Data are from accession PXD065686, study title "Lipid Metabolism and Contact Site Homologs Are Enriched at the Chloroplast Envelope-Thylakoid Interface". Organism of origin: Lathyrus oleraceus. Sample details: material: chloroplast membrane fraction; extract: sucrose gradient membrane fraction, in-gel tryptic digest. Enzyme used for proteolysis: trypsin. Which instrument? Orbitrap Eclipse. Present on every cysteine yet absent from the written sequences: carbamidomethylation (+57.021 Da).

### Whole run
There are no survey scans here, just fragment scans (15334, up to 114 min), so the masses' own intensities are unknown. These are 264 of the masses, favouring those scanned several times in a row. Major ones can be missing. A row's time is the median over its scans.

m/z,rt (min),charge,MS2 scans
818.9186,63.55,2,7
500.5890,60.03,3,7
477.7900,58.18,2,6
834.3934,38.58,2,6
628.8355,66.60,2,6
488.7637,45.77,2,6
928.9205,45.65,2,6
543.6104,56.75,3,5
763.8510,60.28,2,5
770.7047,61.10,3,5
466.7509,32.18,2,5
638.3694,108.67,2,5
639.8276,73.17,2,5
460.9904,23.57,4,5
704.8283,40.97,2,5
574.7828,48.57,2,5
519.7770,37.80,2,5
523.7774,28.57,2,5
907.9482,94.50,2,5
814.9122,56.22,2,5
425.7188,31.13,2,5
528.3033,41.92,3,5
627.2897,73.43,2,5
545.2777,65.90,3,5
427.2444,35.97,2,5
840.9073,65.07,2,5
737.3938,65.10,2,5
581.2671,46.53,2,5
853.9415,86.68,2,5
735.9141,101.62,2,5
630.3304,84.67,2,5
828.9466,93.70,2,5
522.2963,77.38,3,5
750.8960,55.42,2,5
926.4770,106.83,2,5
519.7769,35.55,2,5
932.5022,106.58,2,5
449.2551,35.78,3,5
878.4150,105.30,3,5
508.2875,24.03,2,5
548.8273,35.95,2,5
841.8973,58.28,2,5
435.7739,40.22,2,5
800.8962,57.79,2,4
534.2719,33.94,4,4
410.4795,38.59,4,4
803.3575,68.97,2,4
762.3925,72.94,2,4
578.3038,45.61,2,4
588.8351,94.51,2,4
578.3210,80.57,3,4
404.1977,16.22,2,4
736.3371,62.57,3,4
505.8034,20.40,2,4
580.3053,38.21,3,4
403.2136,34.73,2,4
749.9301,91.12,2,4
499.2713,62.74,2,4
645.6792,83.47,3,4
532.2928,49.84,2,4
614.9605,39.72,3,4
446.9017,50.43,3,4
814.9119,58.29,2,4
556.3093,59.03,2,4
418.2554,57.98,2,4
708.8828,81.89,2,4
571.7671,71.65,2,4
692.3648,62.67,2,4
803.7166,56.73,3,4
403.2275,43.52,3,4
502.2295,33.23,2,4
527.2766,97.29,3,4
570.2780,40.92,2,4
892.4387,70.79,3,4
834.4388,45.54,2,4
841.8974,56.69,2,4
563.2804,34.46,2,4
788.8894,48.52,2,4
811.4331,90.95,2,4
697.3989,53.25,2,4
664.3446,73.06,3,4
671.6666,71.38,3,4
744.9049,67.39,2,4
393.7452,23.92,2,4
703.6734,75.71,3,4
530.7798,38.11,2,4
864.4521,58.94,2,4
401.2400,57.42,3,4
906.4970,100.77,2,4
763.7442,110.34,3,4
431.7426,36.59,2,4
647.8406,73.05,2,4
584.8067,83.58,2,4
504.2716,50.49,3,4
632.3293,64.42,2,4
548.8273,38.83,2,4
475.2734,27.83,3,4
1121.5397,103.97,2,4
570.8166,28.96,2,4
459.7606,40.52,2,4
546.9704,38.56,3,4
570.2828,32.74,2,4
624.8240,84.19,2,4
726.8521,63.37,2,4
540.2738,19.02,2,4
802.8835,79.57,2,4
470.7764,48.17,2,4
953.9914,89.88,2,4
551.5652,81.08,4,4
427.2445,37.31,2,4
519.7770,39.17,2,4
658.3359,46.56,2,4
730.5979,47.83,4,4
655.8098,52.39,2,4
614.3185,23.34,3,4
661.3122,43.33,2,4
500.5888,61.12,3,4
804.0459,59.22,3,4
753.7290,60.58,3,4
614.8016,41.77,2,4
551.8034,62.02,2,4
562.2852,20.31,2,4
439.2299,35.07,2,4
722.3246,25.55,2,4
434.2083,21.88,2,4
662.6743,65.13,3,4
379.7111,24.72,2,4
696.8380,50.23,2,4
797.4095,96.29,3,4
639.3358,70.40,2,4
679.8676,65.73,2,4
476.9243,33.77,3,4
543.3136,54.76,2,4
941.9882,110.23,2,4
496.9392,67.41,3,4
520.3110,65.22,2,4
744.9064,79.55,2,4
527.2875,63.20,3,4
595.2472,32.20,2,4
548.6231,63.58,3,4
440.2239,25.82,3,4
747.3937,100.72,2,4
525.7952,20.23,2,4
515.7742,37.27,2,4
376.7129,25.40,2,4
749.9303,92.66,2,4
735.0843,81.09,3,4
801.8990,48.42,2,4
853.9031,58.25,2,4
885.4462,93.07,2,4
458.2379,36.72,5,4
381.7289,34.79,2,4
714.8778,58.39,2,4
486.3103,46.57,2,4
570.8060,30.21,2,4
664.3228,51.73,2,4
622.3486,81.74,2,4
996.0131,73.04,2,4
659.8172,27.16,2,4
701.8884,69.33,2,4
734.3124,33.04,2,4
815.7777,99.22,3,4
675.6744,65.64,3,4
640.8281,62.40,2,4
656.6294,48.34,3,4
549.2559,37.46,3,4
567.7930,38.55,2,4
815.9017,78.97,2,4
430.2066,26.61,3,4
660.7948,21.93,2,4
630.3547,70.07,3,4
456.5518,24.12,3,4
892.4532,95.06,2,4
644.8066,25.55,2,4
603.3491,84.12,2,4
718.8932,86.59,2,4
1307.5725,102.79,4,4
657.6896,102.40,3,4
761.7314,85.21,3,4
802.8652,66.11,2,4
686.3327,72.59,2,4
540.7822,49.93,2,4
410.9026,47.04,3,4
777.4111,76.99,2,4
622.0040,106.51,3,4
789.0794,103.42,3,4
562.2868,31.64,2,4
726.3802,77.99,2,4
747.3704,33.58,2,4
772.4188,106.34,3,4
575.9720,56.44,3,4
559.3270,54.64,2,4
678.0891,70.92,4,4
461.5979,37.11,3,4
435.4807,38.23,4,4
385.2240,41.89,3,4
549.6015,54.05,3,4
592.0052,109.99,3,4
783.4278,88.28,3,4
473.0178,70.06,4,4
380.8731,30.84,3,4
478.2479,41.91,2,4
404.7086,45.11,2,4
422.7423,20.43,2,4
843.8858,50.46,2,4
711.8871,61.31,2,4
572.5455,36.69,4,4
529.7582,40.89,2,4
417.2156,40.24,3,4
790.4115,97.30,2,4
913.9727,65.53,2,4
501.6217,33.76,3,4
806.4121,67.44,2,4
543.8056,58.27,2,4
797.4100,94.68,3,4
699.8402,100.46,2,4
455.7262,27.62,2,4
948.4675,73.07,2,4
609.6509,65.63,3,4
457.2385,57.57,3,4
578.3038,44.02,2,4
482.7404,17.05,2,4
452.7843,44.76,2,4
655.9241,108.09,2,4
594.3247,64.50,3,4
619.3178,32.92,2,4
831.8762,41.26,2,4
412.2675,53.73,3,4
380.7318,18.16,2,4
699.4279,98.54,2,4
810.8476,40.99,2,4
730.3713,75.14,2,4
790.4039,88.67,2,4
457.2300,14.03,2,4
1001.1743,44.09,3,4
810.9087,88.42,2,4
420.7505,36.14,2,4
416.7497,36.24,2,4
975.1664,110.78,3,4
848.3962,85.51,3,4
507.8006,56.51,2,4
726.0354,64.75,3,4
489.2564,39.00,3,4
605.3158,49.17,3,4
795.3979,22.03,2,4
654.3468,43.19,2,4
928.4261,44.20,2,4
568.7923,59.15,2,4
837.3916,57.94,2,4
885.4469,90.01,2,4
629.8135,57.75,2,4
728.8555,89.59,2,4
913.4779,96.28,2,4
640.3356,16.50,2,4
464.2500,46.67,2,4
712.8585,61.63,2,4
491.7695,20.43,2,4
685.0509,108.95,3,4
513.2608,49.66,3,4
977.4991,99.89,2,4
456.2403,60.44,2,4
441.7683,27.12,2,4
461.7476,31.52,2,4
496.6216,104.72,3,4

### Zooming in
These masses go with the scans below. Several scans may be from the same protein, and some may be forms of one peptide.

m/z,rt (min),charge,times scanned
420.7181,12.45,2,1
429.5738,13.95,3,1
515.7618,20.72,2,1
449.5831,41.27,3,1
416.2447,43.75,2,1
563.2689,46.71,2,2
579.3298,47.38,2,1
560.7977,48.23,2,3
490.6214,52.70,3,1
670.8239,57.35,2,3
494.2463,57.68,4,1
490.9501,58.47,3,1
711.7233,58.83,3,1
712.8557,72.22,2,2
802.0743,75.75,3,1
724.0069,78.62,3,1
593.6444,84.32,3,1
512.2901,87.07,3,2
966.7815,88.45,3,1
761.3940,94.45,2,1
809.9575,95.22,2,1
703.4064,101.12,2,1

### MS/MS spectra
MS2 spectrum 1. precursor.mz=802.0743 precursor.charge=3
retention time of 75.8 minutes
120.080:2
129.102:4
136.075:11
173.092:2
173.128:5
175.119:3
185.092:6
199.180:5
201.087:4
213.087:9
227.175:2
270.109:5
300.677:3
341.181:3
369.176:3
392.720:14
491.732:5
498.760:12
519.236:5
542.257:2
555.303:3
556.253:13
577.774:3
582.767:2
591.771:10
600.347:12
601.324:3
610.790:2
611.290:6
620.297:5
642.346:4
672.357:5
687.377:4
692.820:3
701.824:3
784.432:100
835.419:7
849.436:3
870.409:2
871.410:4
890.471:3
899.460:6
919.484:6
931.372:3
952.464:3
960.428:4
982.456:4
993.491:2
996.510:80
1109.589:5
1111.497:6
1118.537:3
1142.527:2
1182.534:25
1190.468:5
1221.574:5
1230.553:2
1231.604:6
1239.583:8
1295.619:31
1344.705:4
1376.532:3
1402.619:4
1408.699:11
Candidates:
- KELTEAYM(ox)EALIPDPSPTNIR: very high
From: ATP-dependent zinc metalloprotease FTSH 12 (KIW84_044279, A0A9D4XHG0)
Matched peaks:
Imm-Y 136.075
int EA-CO 173.092
y1 175.119
int PS 185.092
int LI-CO 199.180
int EA 201.087
int PD 213.087
int LI 227.175
y5^2+ 300.677
y7^2+ 392.720
b8^2+ 491.732
y9^2+ 498.760
y10^2+ 555.303
b9^2+ 556.253
b10-H2O^2+ 582.767
b10^2+ 591.771
y5 600.347
b5 601.324
b6 672.357
y6 687.377
y7 784.432
b7 835.419
y8 899.460
b8 982.456
y9 996.510
y10 1109.589
b9 1111.497
b10-CH4SO 1118.537
b10 1182.534
b11 1295.619
b12-CH4SO 1344.705
b12 1408.699

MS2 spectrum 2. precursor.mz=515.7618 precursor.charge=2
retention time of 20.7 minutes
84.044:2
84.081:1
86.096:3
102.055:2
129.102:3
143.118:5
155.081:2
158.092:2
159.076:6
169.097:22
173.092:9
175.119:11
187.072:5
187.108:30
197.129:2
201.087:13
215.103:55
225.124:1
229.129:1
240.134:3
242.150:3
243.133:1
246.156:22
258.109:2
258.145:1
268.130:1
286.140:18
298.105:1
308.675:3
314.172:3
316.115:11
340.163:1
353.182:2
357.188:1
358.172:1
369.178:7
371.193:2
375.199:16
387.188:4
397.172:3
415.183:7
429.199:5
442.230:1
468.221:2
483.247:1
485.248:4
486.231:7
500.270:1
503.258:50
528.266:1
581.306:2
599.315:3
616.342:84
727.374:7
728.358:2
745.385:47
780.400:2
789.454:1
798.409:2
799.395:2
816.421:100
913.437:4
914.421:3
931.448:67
Candidates:
- VDAELQEAR: very high
From: ATP synthase subunit b', chloroplastic (KIW84_020201, A0A9D5B718)
Matched peaks:
Imm-E-H2O 84.044
Imm-L/I 86.096
Imm-E 102.055
y1-NH3 158.092
int DA-CO 159.076
int AE-CO 173.092
y1 175.119
int DA 187.072
a2 187.108
int AE 201.087
b2 215.103
int EL-H2O 225.124
y2-NH3 229.129
int LQ 242.150
int EL 243.133
y2 246.156
int QE 258.109
a3 258.145
b3-H2O 268.130
b3 286.140
int DAE-H2O 298.105
y5^2+ 308.675
int AEL 314.172
int DAE 316.115
int ELQ-H2O 353.182
y3-H2O 357.188
y3-NH3 358.172
int ELQ 371.193
y3 375.199
a4 387.188
b4-H2O 397.172
b4 415.183
int DAEL 429.199
int AELQ 442.230
y4-H2O 485.248
y4-NH3 486.231
a5 500.270
y4 503.258
b5 528.266
y5-NH3 599.315
y5 616.342
y6-H2O 727.374
y6-NH3 728.358
y6 745.385
y7-H2O 798.409
y7-NH3 799.395
y7 816.421
y8-H2O 913.437
y8-NH3 914.421
y8 931.448

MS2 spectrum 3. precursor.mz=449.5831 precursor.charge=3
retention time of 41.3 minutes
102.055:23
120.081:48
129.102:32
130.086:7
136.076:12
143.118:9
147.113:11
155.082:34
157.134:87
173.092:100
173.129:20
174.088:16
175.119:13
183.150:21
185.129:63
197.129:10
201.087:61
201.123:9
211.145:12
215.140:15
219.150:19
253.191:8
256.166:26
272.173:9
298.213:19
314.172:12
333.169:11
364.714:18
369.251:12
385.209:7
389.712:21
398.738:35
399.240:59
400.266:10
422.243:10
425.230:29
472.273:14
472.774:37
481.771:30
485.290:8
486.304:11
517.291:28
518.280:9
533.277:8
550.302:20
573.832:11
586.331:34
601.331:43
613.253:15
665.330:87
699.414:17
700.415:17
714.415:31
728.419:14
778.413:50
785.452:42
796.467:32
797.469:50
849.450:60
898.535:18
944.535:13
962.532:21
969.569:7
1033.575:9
Candidates:
- AEIALALN(deam)QM(ox)KK: very high
From: ATP synthase subunit b', chloroplastic (KIW84_020201, A0A9D5B718)
Matched peaks:
Imm-E 102.055
y1-H2O 129.102
y1-NH3 130.086
y1 147.113
a2 173.092
b2 201.087
int ALA 256.166
int IAL 298.213
b3 314.172
y5^2+ 333.169
int IALA 369.251
b4 385.209
y6^2+ 389.712
y3 422.243
y7^2+ 425.230
y8^2+ 481.771
y9-CH4SO^2+ 485.290
y4-CH4SO 486.304
y9^2+ 517.291
y4-NH3 533.277
y4 550.302
y10^2+ 573.832
y5-CH4SO 601.331
y5 665.330
y6-CH4SO 714.415
y6 778.413
y7-CH4SO 785.452
y7 849.450
y8-CH4SO 898.535
y8 962.532
y9-CH4SO 969.569
y9 1033.575

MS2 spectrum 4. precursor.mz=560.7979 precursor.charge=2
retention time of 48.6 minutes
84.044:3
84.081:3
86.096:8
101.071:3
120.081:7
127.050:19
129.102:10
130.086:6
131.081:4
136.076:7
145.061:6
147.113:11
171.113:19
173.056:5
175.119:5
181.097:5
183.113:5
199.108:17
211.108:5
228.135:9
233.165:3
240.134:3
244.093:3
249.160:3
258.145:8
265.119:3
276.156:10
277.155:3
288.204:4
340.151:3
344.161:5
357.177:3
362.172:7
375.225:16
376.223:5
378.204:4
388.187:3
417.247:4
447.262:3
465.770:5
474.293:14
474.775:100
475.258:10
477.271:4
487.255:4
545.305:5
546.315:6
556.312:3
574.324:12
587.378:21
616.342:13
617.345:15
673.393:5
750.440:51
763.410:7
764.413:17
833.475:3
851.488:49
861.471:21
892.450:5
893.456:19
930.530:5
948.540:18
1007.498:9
Candidates:
- GDPTYLVVEK: very high
From: Cytochrome b6-f complex iron-sulfur subunit, chloroplastic (petC, P26291)
Matched peaks:
Imm-E-H2O 84.044
Imm-K-NH3 84.081
Imm-L/I 86.096
y1-H2O 129.102
y1-NH3 130.086
Imm-Y 136.076
a2 145.061
y1 147.113
int PT-CO 171.113
b2 173.056
int PT-H2O 181.097
int PT 199.108
int YL-CO 249.160
y2-H2O 258.145
int TY 265.119
y2 276.156
int YL 277.155
int PTY-H2O 344.161
int PTY 362.172
y3 375.225
int YLV 376.223
int TYL 378.204
y7-H2O^2+ 417.247
y8-H2O^2+ 465.770
y4 474.293
y8^2+ 474.775
int PTYL 475.258
int TYLV 477.271
int PTYLV 574.324
y5 587.378
int PTYLVV 673.393
y6 750.440
y7-H2O 833.475
y7 851.488
y8-H2O 930.530
y8 948.540
Probable co-eluting peptide: LNEFAQELR, charge 2, m/z 560.29; its peaks: y1 175.119, b2 228.135, y2 288.204, b3 357.177, y4 545.305, y5 616.342, y6 763.410, y7 892.450

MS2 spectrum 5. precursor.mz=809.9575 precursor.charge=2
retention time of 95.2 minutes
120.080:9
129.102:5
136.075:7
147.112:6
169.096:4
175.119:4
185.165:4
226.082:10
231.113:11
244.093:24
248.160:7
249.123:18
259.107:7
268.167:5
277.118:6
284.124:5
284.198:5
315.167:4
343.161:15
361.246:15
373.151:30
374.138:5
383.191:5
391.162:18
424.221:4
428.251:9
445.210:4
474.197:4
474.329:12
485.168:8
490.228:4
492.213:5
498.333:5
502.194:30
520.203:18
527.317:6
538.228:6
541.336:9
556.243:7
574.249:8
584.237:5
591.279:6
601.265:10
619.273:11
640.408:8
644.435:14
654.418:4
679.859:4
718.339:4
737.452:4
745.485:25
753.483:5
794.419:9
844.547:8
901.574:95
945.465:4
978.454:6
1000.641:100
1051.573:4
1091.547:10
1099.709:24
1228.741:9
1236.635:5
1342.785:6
Candidates:
- EFNEVVGVTGLILTK: very high
From: SRP54-type proteins GTP-binding domain-containing protein (KIW84_045153, A0A9D5ARC7)
Matched peaks:
Imm-F 120.080
y1-H2O 129.102
y1 147.112
int NE-H2O 226.082
int NE 244.093
y2 248.160
a2 249.123
b2-H2O 259.107
b2 277.118
int GLI 284.198
int GVTG 315.167
int NEV 343.161
y3 361.246
b3-H2O 373.151
b3-NH3 374.138
b3 391.162
y4 474.329
int FNEV 490.228
b4-H2O 502.194
b4 520.203
a5 591.279
b5-H2O 601.265
b5 619.273
y6 644.435
b6 718.339
y7 745.485
y8 844.547
y9 901.574
y10 1000.641
y11 1099.709
y12 1228.741
y13 1342.785

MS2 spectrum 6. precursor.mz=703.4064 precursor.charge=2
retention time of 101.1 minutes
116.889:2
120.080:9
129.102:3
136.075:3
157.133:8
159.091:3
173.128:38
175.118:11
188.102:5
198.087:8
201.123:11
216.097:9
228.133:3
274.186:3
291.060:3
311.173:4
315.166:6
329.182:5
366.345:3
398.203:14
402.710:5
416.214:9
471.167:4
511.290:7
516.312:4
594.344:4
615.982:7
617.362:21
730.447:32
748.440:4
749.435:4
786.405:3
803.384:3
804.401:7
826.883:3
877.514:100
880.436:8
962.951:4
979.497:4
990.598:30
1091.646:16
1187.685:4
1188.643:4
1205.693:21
Candidates:
- SINTLFLTELVR: very high
From: 4Fe-4S ferredoxin-type domain-containing protein (KIW84_046175, A0A9D5AST5)
Matched peaks:
Imm-F 120.080
a2 173.128
y1 175.118
int NT-CO 188.102
int NT-H2O 198.087
b2 201.123
int NT 216.097
int IN 228.133
y2 274.186
int INT-H2O 311.173
b3 315.166
int INT 329.182
b4-H2O 398.203
b4 416.214
b5-H2O 511.290
y4 516.312
y10-H2O^2+ 594.344
y5 617.362
y6 730.447
y7 877.514
y8 990.598
y9 1091.646
y10-H2O 1187.685
y10 1205.693

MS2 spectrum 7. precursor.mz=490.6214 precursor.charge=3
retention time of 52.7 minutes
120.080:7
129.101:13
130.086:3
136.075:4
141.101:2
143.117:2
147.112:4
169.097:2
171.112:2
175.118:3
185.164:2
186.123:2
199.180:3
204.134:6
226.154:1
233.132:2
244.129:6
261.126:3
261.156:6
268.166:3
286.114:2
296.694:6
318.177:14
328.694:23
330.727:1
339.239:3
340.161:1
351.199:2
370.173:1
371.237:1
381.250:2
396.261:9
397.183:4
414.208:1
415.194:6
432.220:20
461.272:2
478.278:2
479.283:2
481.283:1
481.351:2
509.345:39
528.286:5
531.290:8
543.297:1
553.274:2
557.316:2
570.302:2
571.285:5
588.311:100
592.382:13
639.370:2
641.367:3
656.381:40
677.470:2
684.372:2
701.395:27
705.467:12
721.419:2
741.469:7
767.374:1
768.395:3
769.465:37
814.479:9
Candidates:
- KPAVIM(ox)IIGVNGGGK: very high
From: SRP54-type proteins GTP-binding domain-containing protein (KIW84_045153, A0A9D5ARC7)
Matched peaks:
y1-H2O 129.101
y1-NH3 130.086
int PA-CO 141.101
int AV-CO 143.117
y1 147.112
int PA 169.097
int AV 171.112
y2-H2O 186.123
y2 204.134
b2 226.154
int IM(ox)-CO 233.132
y3-NH3 244.129
int IM(ox) 261.126
y3 261.156
int PAV 268.166
int NGGG 286.114
y4 318.177
b6^2+ 328.694
y8^2+ 351.199
int PAVI 381.250
b4 396.261
y5-NH3 415.194
y5 432.220
a5 481.351
b5 509.345
int PAVIM(ox) 528.286
y6 531.290
y7-NH3 571.285
y7 588.311
b6-CH4SO 592.382
int PAVIM(ox)I 641.367
b6 656.381
y8-NH3 684.372
y8 701.395
b7-CH4SO 705.467
a7 741.469
b7 769.465
y9 814.479

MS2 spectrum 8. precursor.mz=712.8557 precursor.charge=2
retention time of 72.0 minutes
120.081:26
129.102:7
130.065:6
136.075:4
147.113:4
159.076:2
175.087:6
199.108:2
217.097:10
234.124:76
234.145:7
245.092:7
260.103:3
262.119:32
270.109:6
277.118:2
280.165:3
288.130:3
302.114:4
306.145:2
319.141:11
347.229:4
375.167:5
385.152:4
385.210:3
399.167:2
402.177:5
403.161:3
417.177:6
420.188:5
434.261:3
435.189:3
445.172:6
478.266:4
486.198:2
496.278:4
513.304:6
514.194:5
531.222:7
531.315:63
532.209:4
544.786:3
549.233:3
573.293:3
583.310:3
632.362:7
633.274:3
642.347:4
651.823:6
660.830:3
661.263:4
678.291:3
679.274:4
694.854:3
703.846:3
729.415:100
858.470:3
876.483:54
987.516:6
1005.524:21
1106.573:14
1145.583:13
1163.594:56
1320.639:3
Candidates:
- NFGTEFPTPSLSK: very high
From: ATP-dependent zinc metalloprotease FTSH 12 (KIW84_044279, A0A9D4XHG0)
Matched peaks:
Imm-F 120.081
y1-H2O 129.102
y1 147.113
int GT 159.076
int PT 199.108
a2 234.124
y2 234.145
b2-NH3 245.092
b2 262.119
int EF 277.118
b3-NH3 302.114
int FGT 306.145
b3 319.141
y3 347.229
int PSLS 385.210
b4-H2O 402.177
b4-NH3 403.161
b4 420.188
y4 434.261
int FGTE 435.189
int PTPSL 496.278
y5-H2O 513.304
b5-H2O 531.222
y5 531.315
b5-NH3 532.209
y10-H2O^2+ 544.786
b5 549.233
y11-H2O^2+ 573.293
int PTPSLS 583.310
y6 632.362
b6-H2O 678.291
b6-NH3 679.274
precursor-H2O^2+ 703.846
y7 729.415
y8-H2O 858.470
y8 876.483
y9-H2O 987.516
y9 1005.524
y10 1106.573
y11-H2O 1145.583
y11 1163.594

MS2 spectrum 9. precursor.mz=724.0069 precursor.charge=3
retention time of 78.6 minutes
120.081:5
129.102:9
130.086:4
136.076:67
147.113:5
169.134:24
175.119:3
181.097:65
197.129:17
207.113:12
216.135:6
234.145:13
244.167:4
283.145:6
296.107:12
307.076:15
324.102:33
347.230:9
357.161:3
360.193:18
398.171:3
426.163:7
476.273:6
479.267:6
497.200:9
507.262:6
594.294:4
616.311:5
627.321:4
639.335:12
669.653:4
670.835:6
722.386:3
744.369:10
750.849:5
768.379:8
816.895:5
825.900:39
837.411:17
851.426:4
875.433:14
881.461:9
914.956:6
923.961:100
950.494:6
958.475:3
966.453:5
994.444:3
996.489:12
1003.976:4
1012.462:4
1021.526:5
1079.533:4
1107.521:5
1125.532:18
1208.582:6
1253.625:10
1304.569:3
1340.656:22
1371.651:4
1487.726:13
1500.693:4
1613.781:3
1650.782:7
Candidates:
- YCPVYFSKEDLEYELSK: very high
From: Protein TIC 22, chloroplastic (TIC22, Q9ZST9)
Matched peaks:
Imm-F 120.081
y1-H2O 129.102
y1-NH3 130.086
Imm-Y 136.076
y1 147.113
int PV-CO 169.134
int PV 197.129
y2-H2O 216.135
y2 234.145
a2 296.107
b2 324.102
y3 347.230
int CPV 357.161
int PVY 360.193
int YFS 398.171
y4 476.273
int PVYF 507.262
int PVYFS 594.294
y15^3+ 616.311
y10^2+ 627.321
y5 639.335
y16^3+ 669.653
y11^2+ 670.835
int PVYFSK 722.386
y12^2+ 744.369
y6 768.379
y13-H2O^2+ 816.895
y13^2+ 825.900
y14^2+ 875.433
y7 881.461
y15-H2O^2+ 914.956
y15^2+ 923.961
y8 996.489
y16^2+ 1003.976
b16^2+ 1012.462
y9-H2O 1107.521
y9 1125.532
y10 1253.625
y11 1340.656
y12 1487.726
y13 1650.782

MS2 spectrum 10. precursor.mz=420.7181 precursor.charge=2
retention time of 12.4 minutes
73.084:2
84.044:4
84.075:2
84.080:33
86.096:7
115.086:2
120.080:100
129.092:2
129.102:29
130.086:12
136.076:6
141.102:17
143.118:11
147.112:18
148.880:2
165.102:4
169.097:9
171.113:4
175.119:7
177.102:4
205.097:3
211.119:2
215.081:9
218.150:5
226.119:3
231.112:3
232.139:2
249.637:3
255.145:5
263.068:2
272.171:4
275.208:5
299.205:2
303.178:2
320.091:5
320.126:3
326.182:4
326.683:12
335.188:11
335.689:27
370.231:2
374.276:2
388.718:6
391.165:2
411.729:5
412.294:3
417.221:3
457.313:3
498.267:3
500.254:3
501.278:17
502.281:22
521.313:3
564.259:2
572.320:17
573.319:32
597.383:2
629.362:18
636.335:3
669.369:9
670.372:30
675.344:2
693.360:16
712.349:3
Candidates:
- FGDM(ox)VKK: very high
From: ATP-dependent zinc metalloprotease FTSH 12 (KIW84_044279, A0A9D4XHG0)
Matched peaks:
Imm-K-NH3 84.080
Imm-F 120.080
y1-H2O 129.102
y1-NH3 130.086
y1 147.112
a2 177.102
b2 205.097
y2 275.208
int GDM(ox) 320.091
b3 320.126
y3 374.276
precursor-CH4SO^2+ 388.718
y4-CH4SO 457.313
y4 521.313
y6-CH4SO 629.362
y5 636.335
y6-H2O 675.344
y6 693.360

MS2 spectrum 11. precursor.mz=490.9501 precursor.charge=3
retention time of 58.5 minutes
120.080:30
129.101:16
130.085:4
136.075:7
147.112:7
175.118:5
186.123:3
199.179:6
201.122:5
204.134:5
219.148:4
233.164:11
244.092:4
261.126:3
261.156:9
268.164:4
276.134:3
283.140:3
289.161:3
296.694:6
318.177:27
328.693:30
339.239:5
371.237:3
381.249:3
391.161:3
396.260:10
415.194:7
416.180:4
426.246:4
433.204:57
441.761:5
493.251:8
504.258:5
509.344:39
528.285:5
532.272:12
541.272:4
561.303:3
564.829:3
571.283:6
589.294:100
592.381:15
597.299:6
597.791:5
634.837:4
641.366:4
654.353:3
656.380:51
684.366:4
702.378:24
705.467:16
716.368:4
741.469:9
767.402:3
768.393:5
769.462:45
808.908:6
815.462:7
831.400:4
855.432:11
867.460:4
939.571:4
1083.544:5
Compared with scan 7, the neutral mass is about 0.99 Da heavier. Shared peaks include that scan's b5, b6, b6^2+, b7, y1, y2, y3 and y4. Shifted by that mass: that scan's y5 to 433.204, y6 to 532.272, y7 to 589.294, y8 to 702.378, y9 to 815.462.
Candidates:
- KPAVIM(ox)IIGVN(deam)GGGK: very high
From: SRP54-type proteins GTP-binding domain-containing protein (KIW84_045153, A0A9D5ARC7)
Matched peaks:
y1-H2O 129.101
y1-NH3 130.085
y1 147.112
y2-H2O 186.123
y2 204.134
int IM(ox) 261.126
y3 261.156
int PAV 268.164
y4 318.177
b6^2+ 328.693
int PAVI 381.249
b4 396.260
y5-NH3 416.180
y5 433.204
b5 509.344
int PAVIM(ox) 528.285
y6 532.272
y7 589.294
b6-CH4SO 592.381
int PAVIM(ox)I 641.366
b14-NH3^2+ 654.353
b6 656.380
y8 702.378
b7-CH4SO 705.467
a7 741.469
b7 769.462
y9 815.462
b9 939.571

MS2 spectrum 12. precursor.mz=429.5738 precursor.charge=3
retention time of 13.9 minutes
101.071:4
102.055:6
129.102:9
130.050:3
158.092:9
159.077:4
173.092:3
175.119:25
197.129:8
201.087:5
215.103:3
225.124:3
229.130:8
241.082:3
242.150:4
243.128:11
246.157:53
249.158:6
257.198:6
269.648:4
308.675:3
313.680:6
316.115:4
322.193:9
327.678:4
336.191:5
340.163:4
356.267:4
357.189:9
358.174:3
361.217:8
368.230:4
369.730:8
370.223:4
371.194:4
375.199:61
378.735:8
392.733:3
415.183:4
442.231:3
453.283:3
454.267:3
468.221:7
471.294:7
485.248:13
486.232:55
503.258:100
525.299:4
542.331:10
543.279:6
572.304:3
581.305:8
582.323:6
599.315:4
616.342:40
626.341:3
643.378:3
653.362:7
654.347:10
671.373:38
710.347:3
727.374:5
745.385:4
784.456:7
Compared with scan 2, this peptide measures about 256.19 Da heavier. The peaks in common include scan 2's y1, y2, y3, y4, y5, y5^2+ and y6. Shifted by that mass: scan 2's b2 to 471.294 (b4 here), b3 to 542.331 (b5 here), b4 to 671.373 (b6 here), b5 to 784.456 (b7 here).
Candidates:
- KKVDAELQEAR: very high
From: ATP synthase subunit b', chloroplastic (KIW84_020201, A0A9D5B718)
Matched peaks:
Imm-Q 101.071
Imm-E 102.055
b2^2+ 129.102
y1-NH3 158.092
int AE-CO 173.092
y1 175.119
int AE 201.087
int VD 215.103
y2-NH3 229.130
int LQ 242.150
y4-H2O^2+ 243.128
y2 246.157
b2 257.198
y5^2+ 308.675
int DAE 316.115
b6-NH3^2+ 327.678
b6^2+ 336.191
b3 356.267
y3-H2O 357.189
y3-NH3 358.174
int ELQ 371.194
y3 375.199
b7^2+ 392.733
int VDAE 415.183
int AELQ 442.231
b4-H2O 453.283
b4-NH3 454.267
b4 471.294
y4-H2O 485.248
y4-NH3 486.232
y4 503.258
b5-NH3 525.299
b5 542.331
y5-NH3 599.315
y5 616.342
a6 643.378
b6-H2O 653.362
b6-NH3 654.347
b6 671.373
y6-H2O 727.374
y6 745.385
b7 784.456

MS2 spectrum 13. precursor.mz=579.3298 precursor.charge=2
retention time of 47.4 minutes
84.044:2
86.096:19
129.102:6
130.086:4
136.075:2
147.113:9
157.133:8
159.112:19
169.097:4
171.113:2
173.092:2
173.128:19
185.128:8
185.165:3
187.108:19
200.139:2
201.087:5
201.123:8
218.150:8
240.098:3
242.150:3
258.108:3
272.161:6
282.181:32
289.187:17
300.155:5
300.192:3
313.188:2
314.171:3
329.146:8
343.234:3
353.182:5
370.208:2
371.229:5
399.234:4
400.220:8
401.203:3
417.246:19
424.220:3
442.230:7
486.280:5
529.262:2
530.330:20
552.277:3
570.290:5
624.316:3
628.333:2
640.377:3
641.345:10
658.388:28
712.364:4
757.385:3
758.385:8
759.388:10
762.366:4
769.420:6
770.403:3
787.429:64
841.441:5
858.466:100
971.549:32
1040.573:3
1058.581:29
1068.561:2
Candidates:
- VSLAEQIQAAK: very high
From: Nuclease associated modular domain-containing protein (KIW84_072495, A0A9D4ZV72)
Matched peaks:
Imm-E-H2O 84.044
Imm-L/I 86.096
y1-H2O 129.102
y1-NH3 130.086
y1 147.113
int LA-CO 157.133
a2 159.112
b2-H2O 169.097
int AE-CO 173.092
int LA 185.128
b2 187.108
y2-H2O 200.139
int AE 201.087
y2-NH3 201.123
y2 218.150
int EQ-H2O 240.098
int QI 242.150
int EQ 258.108
y3-NH3 272.161
b3-H2O 282.181
y3 289.187
b3 300.192
int IQA 313.188
int LAE 314.171
int AEQ 329.146
a4 343.234
int QIQ 370.208
b4 371.229
y4-H2O 399.234
y4-NH3 400.220
int SLAE 401.203
y4 417.246
int LAEQ 442.230
y9^2+ 486.280
y5 530.330
b6 628.333
y6 658.388
y7-H2O 769.420
y7-NH3 770.403
y7 787.429
y8-NH3 841.441
y8 858.466
y9 971.549
y10-H2O 1040.573
y10 1058.581

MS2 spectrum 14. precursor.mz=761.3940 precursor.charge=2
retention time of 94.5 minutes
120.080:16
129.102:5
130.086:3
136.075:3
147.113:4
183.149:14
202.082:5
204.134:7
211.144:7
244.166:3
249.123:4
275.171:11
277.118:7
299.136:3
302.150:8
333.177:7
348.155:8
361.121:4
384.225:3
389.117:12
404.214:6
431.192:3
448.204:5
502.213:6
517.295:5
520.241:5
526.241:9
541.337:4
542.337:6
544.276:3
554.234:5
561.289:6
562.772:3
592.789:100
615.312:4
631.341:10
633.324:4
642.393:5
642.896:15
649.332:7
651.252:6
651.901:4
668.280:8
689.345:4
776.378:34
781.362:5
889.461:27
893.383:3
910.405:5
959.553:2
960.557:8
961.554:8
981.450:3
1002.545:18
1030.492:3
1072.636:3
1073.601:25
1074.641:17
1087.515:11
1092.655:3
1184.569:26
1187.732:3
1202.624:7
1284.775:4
Candidates:
- ATFEALISQLDGEK: very high
From: ATP-dependent zinc metalloprotease FTSH 12 (KIW84_044279, A0A9D4XHG0)
Matched peaks:
Imm-F 120.080
y1-H2O 129.102
y1-NH3 130.086
y1 147.113
b3-H2O 302.150
y3 333.177
int FEA 348.155
b4-H2O 431.192
y4 448.204
b5 520.241
y5 561.289
b6-H2O 615.312
b6 633.324
y6 689.345
y7 776.378
y8 889.461
y9 1002.545
y11 1202.624

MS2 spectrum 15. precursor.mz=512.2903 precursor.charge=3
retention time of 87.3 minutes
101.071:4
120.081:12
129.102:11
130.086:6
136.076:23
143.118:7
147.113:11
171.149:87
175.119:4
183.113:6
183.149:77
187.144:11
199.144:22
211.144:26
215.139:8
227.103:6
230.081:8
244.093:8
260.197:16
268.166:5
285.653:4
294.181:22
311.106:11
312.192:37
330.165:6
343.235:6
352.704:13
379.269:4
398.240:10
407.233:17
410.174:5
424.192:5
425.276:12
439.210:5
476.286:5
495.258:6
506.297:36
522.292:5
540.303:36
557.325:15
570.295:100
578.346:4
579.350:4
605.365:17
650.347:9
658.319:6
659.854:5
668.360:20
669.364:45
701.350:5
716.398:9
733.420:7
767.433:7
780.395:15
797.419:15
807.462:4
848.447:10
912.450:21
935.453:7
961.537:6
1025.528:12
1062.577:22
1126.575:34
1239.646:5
Candidates:
- VVPITLDQVYM(ox)LK: very high
From: Protein TIC 22, chloroplastic (TIC22, Q9ZST9)
Matched peaks:
Imm-Q 101.071
y1-H2O 129.102
y1-NH3 130.086
Imm-Y 136.076
y1 147.113
a2 171.149
int PI-CO 183.149
int IT-CO 187.144
b2 199.144
int PI 211.144
int IT 215.139
int DQ 244.093
y2 260.197
y4^2+ 285.653
int PIT-H2O 294.181
int YM(ox) 311.106
int PIT 312.192
int TLD 330.165
y3-CH4SO 343.235
y3 407.233
int VYM(ox) 410.174
int YM(ox)L 424.192
int PITL 425.276
y4-CH4SO 506.297
int PITLD 540.303
y4 570.295
y5-CH4SO 605.365
y11-H2O^2+ 659.854
int PITLDQ 668.360
y5 669.364
y6-CH4SO 733.420
y6-NH3 780.395
y6 797.419
y7-CH4SO 848.447
y7 912.450
y8-CH4SO 961.537
y8 1025.528
y9-CH4SO 1062.577
y9 1126.575
y10 1239.646

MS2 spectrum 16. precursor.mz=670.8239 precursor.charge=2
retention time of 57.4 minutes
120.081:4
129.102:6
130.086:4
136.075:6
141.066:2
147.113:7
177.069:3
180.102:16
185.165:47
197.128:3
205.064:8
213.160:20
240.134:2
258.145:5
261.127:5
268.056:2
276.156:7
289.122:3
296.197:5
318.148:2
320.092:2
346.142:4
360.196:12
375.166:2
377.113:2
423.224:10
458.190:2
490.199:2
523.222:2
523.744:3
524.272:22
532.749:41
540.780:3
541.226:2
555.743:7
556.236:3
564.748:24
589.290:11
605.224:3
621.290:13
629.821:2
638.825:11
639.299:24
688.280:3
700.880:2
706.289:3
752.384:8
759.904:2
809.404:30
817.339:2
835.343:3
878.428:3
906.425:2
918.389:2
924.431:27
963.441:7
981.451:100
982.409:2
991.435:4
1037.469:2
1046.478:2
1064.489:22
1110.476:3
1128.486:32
Candidates:
- VLM(ox)GN(deam)GIDTFEK: very high
From: DUF1990 domain-containing protein (KIW84_043125, A0A9D5AU14)
Matched peaks:
Imm-F 120.081
y1-H2O 129.102
y1-NH3 130.086
y1 147.113
int M(ox)G-CO 177.069
a2 185.165
int M(ox)G 205.064
b2 213.160
y2-H2O 258.145
int LM(ox) 261.127
y2 276.156
b3-CH4SO 296.197
int LM(ox)G 318.148
int M(ox)GN(deam) 320.092
b3 360.196
int M(ox)GN(deam)G 377.113
y3 423.224
y4 524.272
y10-CH4SO^2+ 532.749
y10-H2O^2+ 555.743
y10-NH3^2+ 556.236
y10^2+ 564.748
y11-CH4SO^2+ 589.290
y11^2+ 621.290
precursor-CH4SO^2+ 638.825
y5 639.299
y6 752.384
y7 809.404
y8-H2O 906.425
y8 924.431
y9-H2O 963.441
y9 981.451
y10-CH4SO 1064.489
y10-H2O 1110.476
y10 1128.486

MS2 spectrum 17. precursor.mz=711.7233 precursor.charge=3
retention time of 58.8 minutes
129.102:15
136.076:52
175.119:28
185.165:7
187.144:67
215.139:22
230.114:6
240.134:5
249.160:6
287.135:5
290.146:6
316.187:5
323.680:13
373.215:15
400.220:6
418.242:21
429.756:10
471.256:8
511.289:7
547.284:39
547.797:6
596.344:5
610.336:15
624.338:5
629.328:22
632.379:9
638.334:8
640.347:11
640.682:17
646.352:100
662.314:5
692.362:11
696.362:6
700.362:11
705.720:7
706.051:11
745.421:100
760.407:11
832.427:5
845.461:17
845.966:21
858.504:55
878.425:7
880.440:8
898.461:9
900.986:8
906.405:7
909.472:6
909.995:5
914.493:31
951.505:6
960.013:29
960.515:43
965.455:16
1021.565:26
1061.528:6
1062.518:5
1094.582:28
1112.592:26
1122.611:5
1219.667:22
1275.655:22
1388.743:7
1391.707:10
Candidates:
- TLTQGLKGDPTYLVVEKDR: very high
From: Cytochrome b6-f complex iron-sulfur subunit, chloroplastic (petC, P26291)
Matched peaks:
Imm-Y 136.076
y1 175.119
a2 187.144
b2 215.139
int TQ 230.114
int TQG 287.135
y2 290.146
b3 316.187
y5^2+ 323.680
y6^2+ 373.215
int LTQG 400.220
y3 418.242
y7^2+ 429.756
y8^2+ 511.289
y4 547.284
b11-H2O^2+ 547.797
b6-H2O 596.344
y10^2+ 610.336
y5-NH3 629.328
b12^2+ 638.334
y17^3+ 640.347
y17^3+ isotope 640.682
y5 646.352
y12^2+ 696.362
precursor-H2O^3+ 705.720
precursor-NH3^3+ 706.051
y6 745.421
y13^2+ 760.407
y15^2+ 845.461
y15^2+ isotope 845.966
y7 858.504
y16-NH3^2+ 900.986
b9 914.493
y17-NH3^2+ 951.505
y17^2+ 960.013
y17^2+ isotope 960.515
y8 1021.565
b11-H2O 1094.582
b11 1112.592
y9 1122.611
y10 1219.667
b12 1275.655
b13 1388.743
y12 1391.707

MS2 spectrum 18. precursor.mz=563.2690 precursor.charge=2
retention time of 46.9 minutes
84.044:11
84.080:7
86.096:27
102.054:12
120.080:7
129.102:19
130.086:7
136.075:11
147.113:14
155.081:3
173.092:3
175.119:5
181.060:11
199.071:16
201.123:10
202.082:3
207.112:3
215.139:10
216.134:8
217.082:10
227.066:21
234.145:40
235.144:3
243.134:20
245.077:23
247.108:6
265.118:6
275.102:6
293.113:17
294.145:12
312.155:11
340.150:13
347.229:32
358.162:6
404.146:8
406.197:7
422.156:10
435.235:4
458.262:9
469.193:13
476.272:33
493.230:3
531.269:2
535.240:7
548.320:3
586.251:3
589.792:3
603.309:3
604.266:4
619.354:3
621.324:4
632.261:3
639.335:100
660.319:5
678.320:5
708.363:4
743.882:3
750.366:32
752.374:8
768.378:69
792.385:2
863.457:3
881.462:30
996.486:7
Compared with scan 9, this peptide measures about 1044.48 Da lighter. Recurring here: scan 9's y1, y2, y3, y4, y5, y6, y7 and y8.
Candidates:
- EDLEYELSK: very high
From: Protein TIC 22, chloroplastic (TIC22, Q9ZST9)
Matched peaks:
Imm-E-H2O 84.044
Imm-K-NH3 84.080
Imm-L/I 86.096
a1 102.054
y1-H2O 129.102
y1-NH3 130.086
Imm-Y 136.075
y1 147.113
int LS 201.123
int LE-CO 215.139
y2-H2O 216.134
a2 217.082
b2-H2O 227.066
y2 234.145
int LE 243.134
b2 245.077
int EY-CO 265.118
int EY-H2O 275.102
int EY 293.113
b3-H2O 340.150
y3 347.229
b3 358.162
int EYE-H2O 404.146
int LEY 406.197
int EYE 422.156
y4-H2O 458.262
b4-H2O 469.193
y4 476.272
int YELS 493.230
int LEYE 535.240
y5-H2O 621.324
b5-H2O 632.261
y5 639.335
y6-H2O 750.366
y6 768.378
y7-H2O 863.457
y7 881.462
y8 996.486

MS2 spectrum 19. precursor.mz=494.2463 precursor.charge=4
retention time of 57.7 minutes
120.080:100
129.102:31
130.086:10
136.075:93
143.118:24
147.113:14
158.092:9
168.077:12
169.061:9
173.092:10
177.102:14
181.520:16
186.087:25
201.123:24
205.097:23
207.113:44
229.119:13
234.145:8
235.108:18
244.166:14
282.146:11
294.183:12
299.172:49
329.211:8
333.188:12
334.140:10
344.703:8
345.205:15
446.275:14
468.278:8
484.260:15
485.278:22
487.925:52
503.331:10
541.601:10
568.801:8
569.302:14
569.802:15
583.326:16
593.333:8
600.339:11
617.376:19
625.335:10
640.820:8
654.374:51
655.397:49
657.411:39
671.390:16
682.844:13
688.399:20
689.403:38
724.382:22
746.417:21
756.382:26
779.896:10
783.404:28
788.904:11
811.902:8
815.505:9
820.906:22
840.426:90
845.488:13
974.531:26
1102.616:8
Candidates:
- YAVEFDM(ox)KEVENSLRK: very high
From: ATP-dependent zinc metalloprotease FTSH 12 (KIW84_044279, A0A9D4XHG0)
Matched peaks:
Imm-F 120.080
y1-H2O 129.102
y1-NH3 130.086
Imm-Y 136.075
y1 147.113
a2 207.113
b2 235.108
y4 503.331
y10-CH4SO^2+ 593.333
y5-NH3 600.339
y5 617.376
y10^2+ 625.335
y11^2+ 682.844
y12-CH4SO^2+ 724.382
y6 746.417
y12^2+ 756.382
y13-CH4SO^2+ 788.904
y13-H2O^2+ 811.902
y13^2+ 820.906
y7 845.488
y8 974.531
y9 1102.616

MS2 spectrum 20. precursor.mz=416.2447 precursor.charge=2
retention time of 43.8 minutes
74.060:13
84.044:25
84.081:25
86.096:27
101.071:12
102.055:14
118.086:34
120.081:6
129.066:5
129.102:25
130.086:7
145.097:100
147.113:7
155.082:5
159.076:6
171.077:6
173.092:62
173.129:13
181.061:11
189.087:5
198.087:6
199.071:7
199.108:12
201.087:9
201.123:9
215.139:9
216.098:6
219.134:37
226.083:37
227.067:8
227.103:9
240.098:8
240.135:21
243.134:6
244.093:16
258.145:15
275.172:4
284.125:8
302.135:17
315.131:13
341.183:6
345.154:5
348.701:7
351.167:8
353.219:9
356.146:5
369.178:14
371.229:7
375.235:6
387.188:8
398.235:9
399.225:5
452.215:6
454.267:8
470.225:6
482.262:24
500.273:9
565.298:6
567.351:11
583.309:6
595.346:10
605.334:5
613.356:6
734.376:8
Candidates:
- EKELLTV: very high
From: Ribosome-recycling factor, chloroplastic (KIW84_061683, A0A9D4W348)
Matched peaks:
Imm-T 74.060
Imm-E-H2O 84.044
Imm-K-NH3 84.081
Imm-L/I 86.096
a1 102.055
y1 118.086
y2-H2O 201.123
y2 219.134
b2-H2O 240.135
b2 258.145
b6-H2O^2+ 348.701
int KEL-H2O 353.219
b3-H2O 369.178
int KEL 371.229
b3 387.188
b4-H2O 482.262
b4 500.273
b5-H2O 595.346
b5 613.356

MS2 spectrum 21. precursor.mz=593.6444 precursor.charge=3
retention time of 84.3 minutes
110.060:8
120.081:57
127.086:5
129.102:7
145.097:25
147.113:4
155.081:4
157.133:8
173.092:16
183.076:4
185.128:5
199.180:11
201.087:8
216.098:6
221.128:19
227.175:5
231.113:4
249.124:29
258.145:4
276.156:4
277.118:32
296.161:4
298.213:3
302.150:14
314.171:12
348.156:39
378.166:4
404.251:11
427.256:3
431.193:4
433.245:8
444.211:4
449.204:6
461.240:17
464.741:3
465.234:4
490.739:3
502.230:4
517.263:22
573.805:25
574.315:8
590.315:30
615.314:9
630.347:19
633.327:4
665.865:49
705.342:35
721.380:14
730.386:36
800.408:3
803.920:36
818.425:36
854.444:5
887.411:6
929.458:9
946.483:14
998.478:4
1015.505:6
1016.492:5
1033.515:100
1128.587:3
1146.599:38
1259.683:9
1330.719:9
Against scan 14, this peptide measures about 257.14 Da heavier. The peaks in common include scan 14's b6 and y1. Shifted by that mass: scan 14's y3 to 590.315 (y5 here), y4 to 705.342 (y6 here), y5 to 818.425 (y7 here), y6 to 946.483 (y8 here), y7 to 1033.515 (y9 here).
Candidates:
- ATFEALISQLDGEKEK: very high
From: ATP-dependent zinc metalloprotease FTSH 12 (KIW84_044279, A0A9D4XHG0)
Matched peaks:
Imm-F 120.081
y1-H2O 129.102
a2 145.097
y1 147.113
b2-H2O 155.081
int AL-CO 157.133
b2 173.092
int EA-H2O 183.076
int AL 185.128
int LI-CO 199.180
int EA 201.087
int SQ 216.098
int TF-CO 221.128
int LI 227.175
int TF-H2O 231.113
int TF 249.124
y2-H2O 258.145
y2 276.156
int FE 277.118
int EAL-H2O 296.161
int ALI 298.213
b3-H2O 302.150
int EAL 314.171
int FEA 348.156
int TFE 378.166
y3 404.251
int EALI 427.256
b4-H2O 431.193
int SQLD 444.211
b4 449.204
int FEAL 461.240
y8-H2O^2+ 464.741
y8-NH3^2+ 465.234
b5-H2O 502.230
y9^2+ 517.263
y10^2+ 573.805
y5 590.315
b6-H2O 615.314
y11^2+ 630.347
b6 633.327
y12^2+ 665.865
y6 705.342
y13-H2O^2+ 721.380
y13^2+ 730.386
y7-H2O 800.408
y14^2+ 803.920
y7 818.425
y15^2+ 854.444
y8-NH3 929.458
y8 946.483
y9-H2O 1015.505
y9-NH3 1016.492
y9 1033.515
y10-H2O 1128.587
y10 1146.599
y11 1259.683
y12 1330.719

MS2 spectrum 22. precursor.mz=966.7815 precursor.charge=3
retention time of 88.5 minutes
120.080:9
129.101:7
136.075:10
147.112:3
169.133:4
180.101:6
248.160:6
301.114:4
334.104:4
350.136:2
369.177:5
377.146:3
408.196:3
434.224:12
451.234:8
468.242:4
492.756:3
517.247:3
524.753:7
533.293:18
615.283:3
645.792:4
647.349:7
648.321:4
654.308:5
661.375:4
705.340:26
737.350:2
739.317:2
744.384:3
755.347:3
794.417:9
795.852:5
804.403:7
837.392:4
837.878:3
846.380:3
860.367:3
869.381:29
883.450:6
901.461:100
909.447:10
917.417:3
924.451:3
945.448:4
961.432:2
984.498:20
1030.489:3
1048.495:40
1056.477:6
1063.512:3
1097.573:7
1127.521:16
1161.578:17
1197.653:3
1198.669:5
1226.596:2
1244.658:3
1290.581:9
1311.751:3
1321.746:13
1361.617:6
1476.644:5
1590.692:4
Candidates:
- KYNQLFDM(ox)AYADNFIM(ox)PVGDVGETK: very high
From: ATP-dependent zinc metalloprotease FTSH 12 (KIW84_044279, A0A9D4XHG0)
Matched peaks:
Imm-F 120.080
y1-H2O 129.101
Imm-Y 136.075
y1 147.112
y3-H2O^2+ 180.101
y2 248.160
int ADN 301.114
int DM(ox)A 334.104
int YAD 350.136
int PVGD 369.177
int DNF 377.146
int FIM(ox) 408.196
y4 434.224
y9^2+ 451.234
int PVGDV 468.242
y10-CH4SO^2+ 492.756
y10^2+ 524.753
y5 533.293
b10^2+ 645.792
b5 647.349
y6 648.321
y7 705.340
b6 794.417
b13^2+ 795.852
y8 804.403
b14^2+ 869.381
y9-H2O 883.450
y9 901.461
b7 909.447
b15-NH3^2+ 917.417
precursor-CH4SO^3+ 945.448
y10-CH4SO 984.498
y10-H2O 1030.489
y10 1048.495
b8 1056.477
b9-CH4SO 1063.512
b9 1127.521
y11 1161.578
b10 1290.581
b11 1361.617
b12 1476.644
b13 1590.692

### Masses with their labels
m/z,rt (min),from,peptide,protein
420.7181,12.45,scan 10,FGDM(ox)VKK,ATP-dependent zinc metalloprotease FTSH 12 (A0A9D4XHG0)
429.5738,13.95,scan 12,KKVDAELQEAR,"ATP synthase subunit b', chloroplastic (A0A9D5B718)"
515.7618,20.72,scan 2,VDAELQEAR,"ATP synthase subunit b', chloroplastic (A0A9D5B718)"
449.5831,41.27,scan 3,AEIALALN(deam)QM(ox)KK,"ATP synthase subunit b', chloroplastic (A0A9D5B718)"
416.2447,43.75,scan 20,EKELLTV,"Ribosome-recycling factor, chloroplastic (A0A9D4W348)"
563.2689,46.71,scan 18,EDLEYELSK,TIC22
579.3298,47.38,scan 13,VSLAEQIQAAK,Nuclease associated modular domain-containing protein (A0A9D4ZV72)
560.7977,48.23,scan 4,GDPTYLVVEK,petC
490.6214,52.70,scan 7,KPAVIM(ox)IIGVNGGGK,SRP54-type proteins GTP-binding domain-containing protein (A0A9D5ARC7)
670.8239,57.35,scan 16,VLM(ox)GN(deam)GIDTFEK,DUF1990 domain-containing protein (A0A9D5AU14)
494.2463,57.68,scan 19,YAVEFDM(ox)KEVENSLRK,ATP-dependent zinc metalloprotease FTSH 12 (A0A9D4XHG0)
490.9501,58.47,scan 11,KPAVIM(ox)IIGVN(deam)GGGK,SRP54-type proteins GTP-binding domain-containing protein (A0A9D5ARC7)
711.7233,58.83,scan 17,TLTQGLKGDPTYLVVEKDR,petC
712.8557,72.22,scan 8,NFGTEFPTPSLSK,ATP-dependent zinc metalloprotease FTSH 12 (A0A9D4XHG0)
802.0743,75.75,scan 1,KELTEAYM(ox)EALIPDPSPTNIR,ATP-dependent zinc metalloprotease FTSH 12 (A0A9D4XHG0)
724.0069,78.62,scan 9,YCPVYFSKEDLEYELSK,TIC22
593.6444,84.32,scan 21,ATFEALISQLDGEKEK,ATP-dependent zinc metalloprotease FTSH 12 (A0A9D4XHG0)
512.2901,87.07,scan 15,VVPITLDQVYM(ox)LK,TIC22
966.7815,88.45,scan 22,KYNQLFDM(ox)AYADNFIM(ox)PVGDVGETK,ATP-dependent zinc metalloprotease FTSH 12 (A0A9D4XHG0)
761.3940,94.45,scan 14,ATFEALISQLDGEK,ATP-dependent zinc metalloprotease FTSH 12 (A0A9D4XHG0)
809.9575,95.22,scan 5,EFNEVVGVTGLILTK,SRP54-type proteins GTP-binding domain-containing protein (A0A9D5ARC7)
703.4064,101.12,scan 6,SINTLFLTELVR,4Fe-4S ferredoxin-type domain-containing protein (A0A9D5AST5)

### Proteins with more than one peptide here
- Scans 1, 8, 10, 14, 19, 21 and 22: 7 peptides of ATP-dependent zinc metalloprotease FTSH 12 (KIW84_044279, A0A9D4XHG0). These scans cover residues 74-80, 102-114, 166-186, 299-314, 447-471 and 591-606 of its 990 residues.
- Scans 2, 3 and 12: 3 peptides of ATP synthase subunit b', chloroplastic (KIW84_020201, A0A9D5B718). These scans cover residues 199-210 and 225-235 of its 268 residues.
- Scans 4 and 17: 2 peptides of Cytochrome b6-f complex iron-sulfur subunit, chloroplastic (petC, P26291). These scans cover residues 128-146 of its 230 residues.
- Scans 5, 7 and 11: 2 peptides of SRP54-type proteins GTP-binding domain-containing protein (KIW84_045153, A0A9D5ARC7). These scans cover residues 164-178 and 306-320 of its 367 residues.
- Scans 9, 15 and 18: 3 peptides of Protein TIC 22, chloroplastic (TIC22, Q9ZST9). These scans cover residues 119-131 and 180-196 of its 252 residues.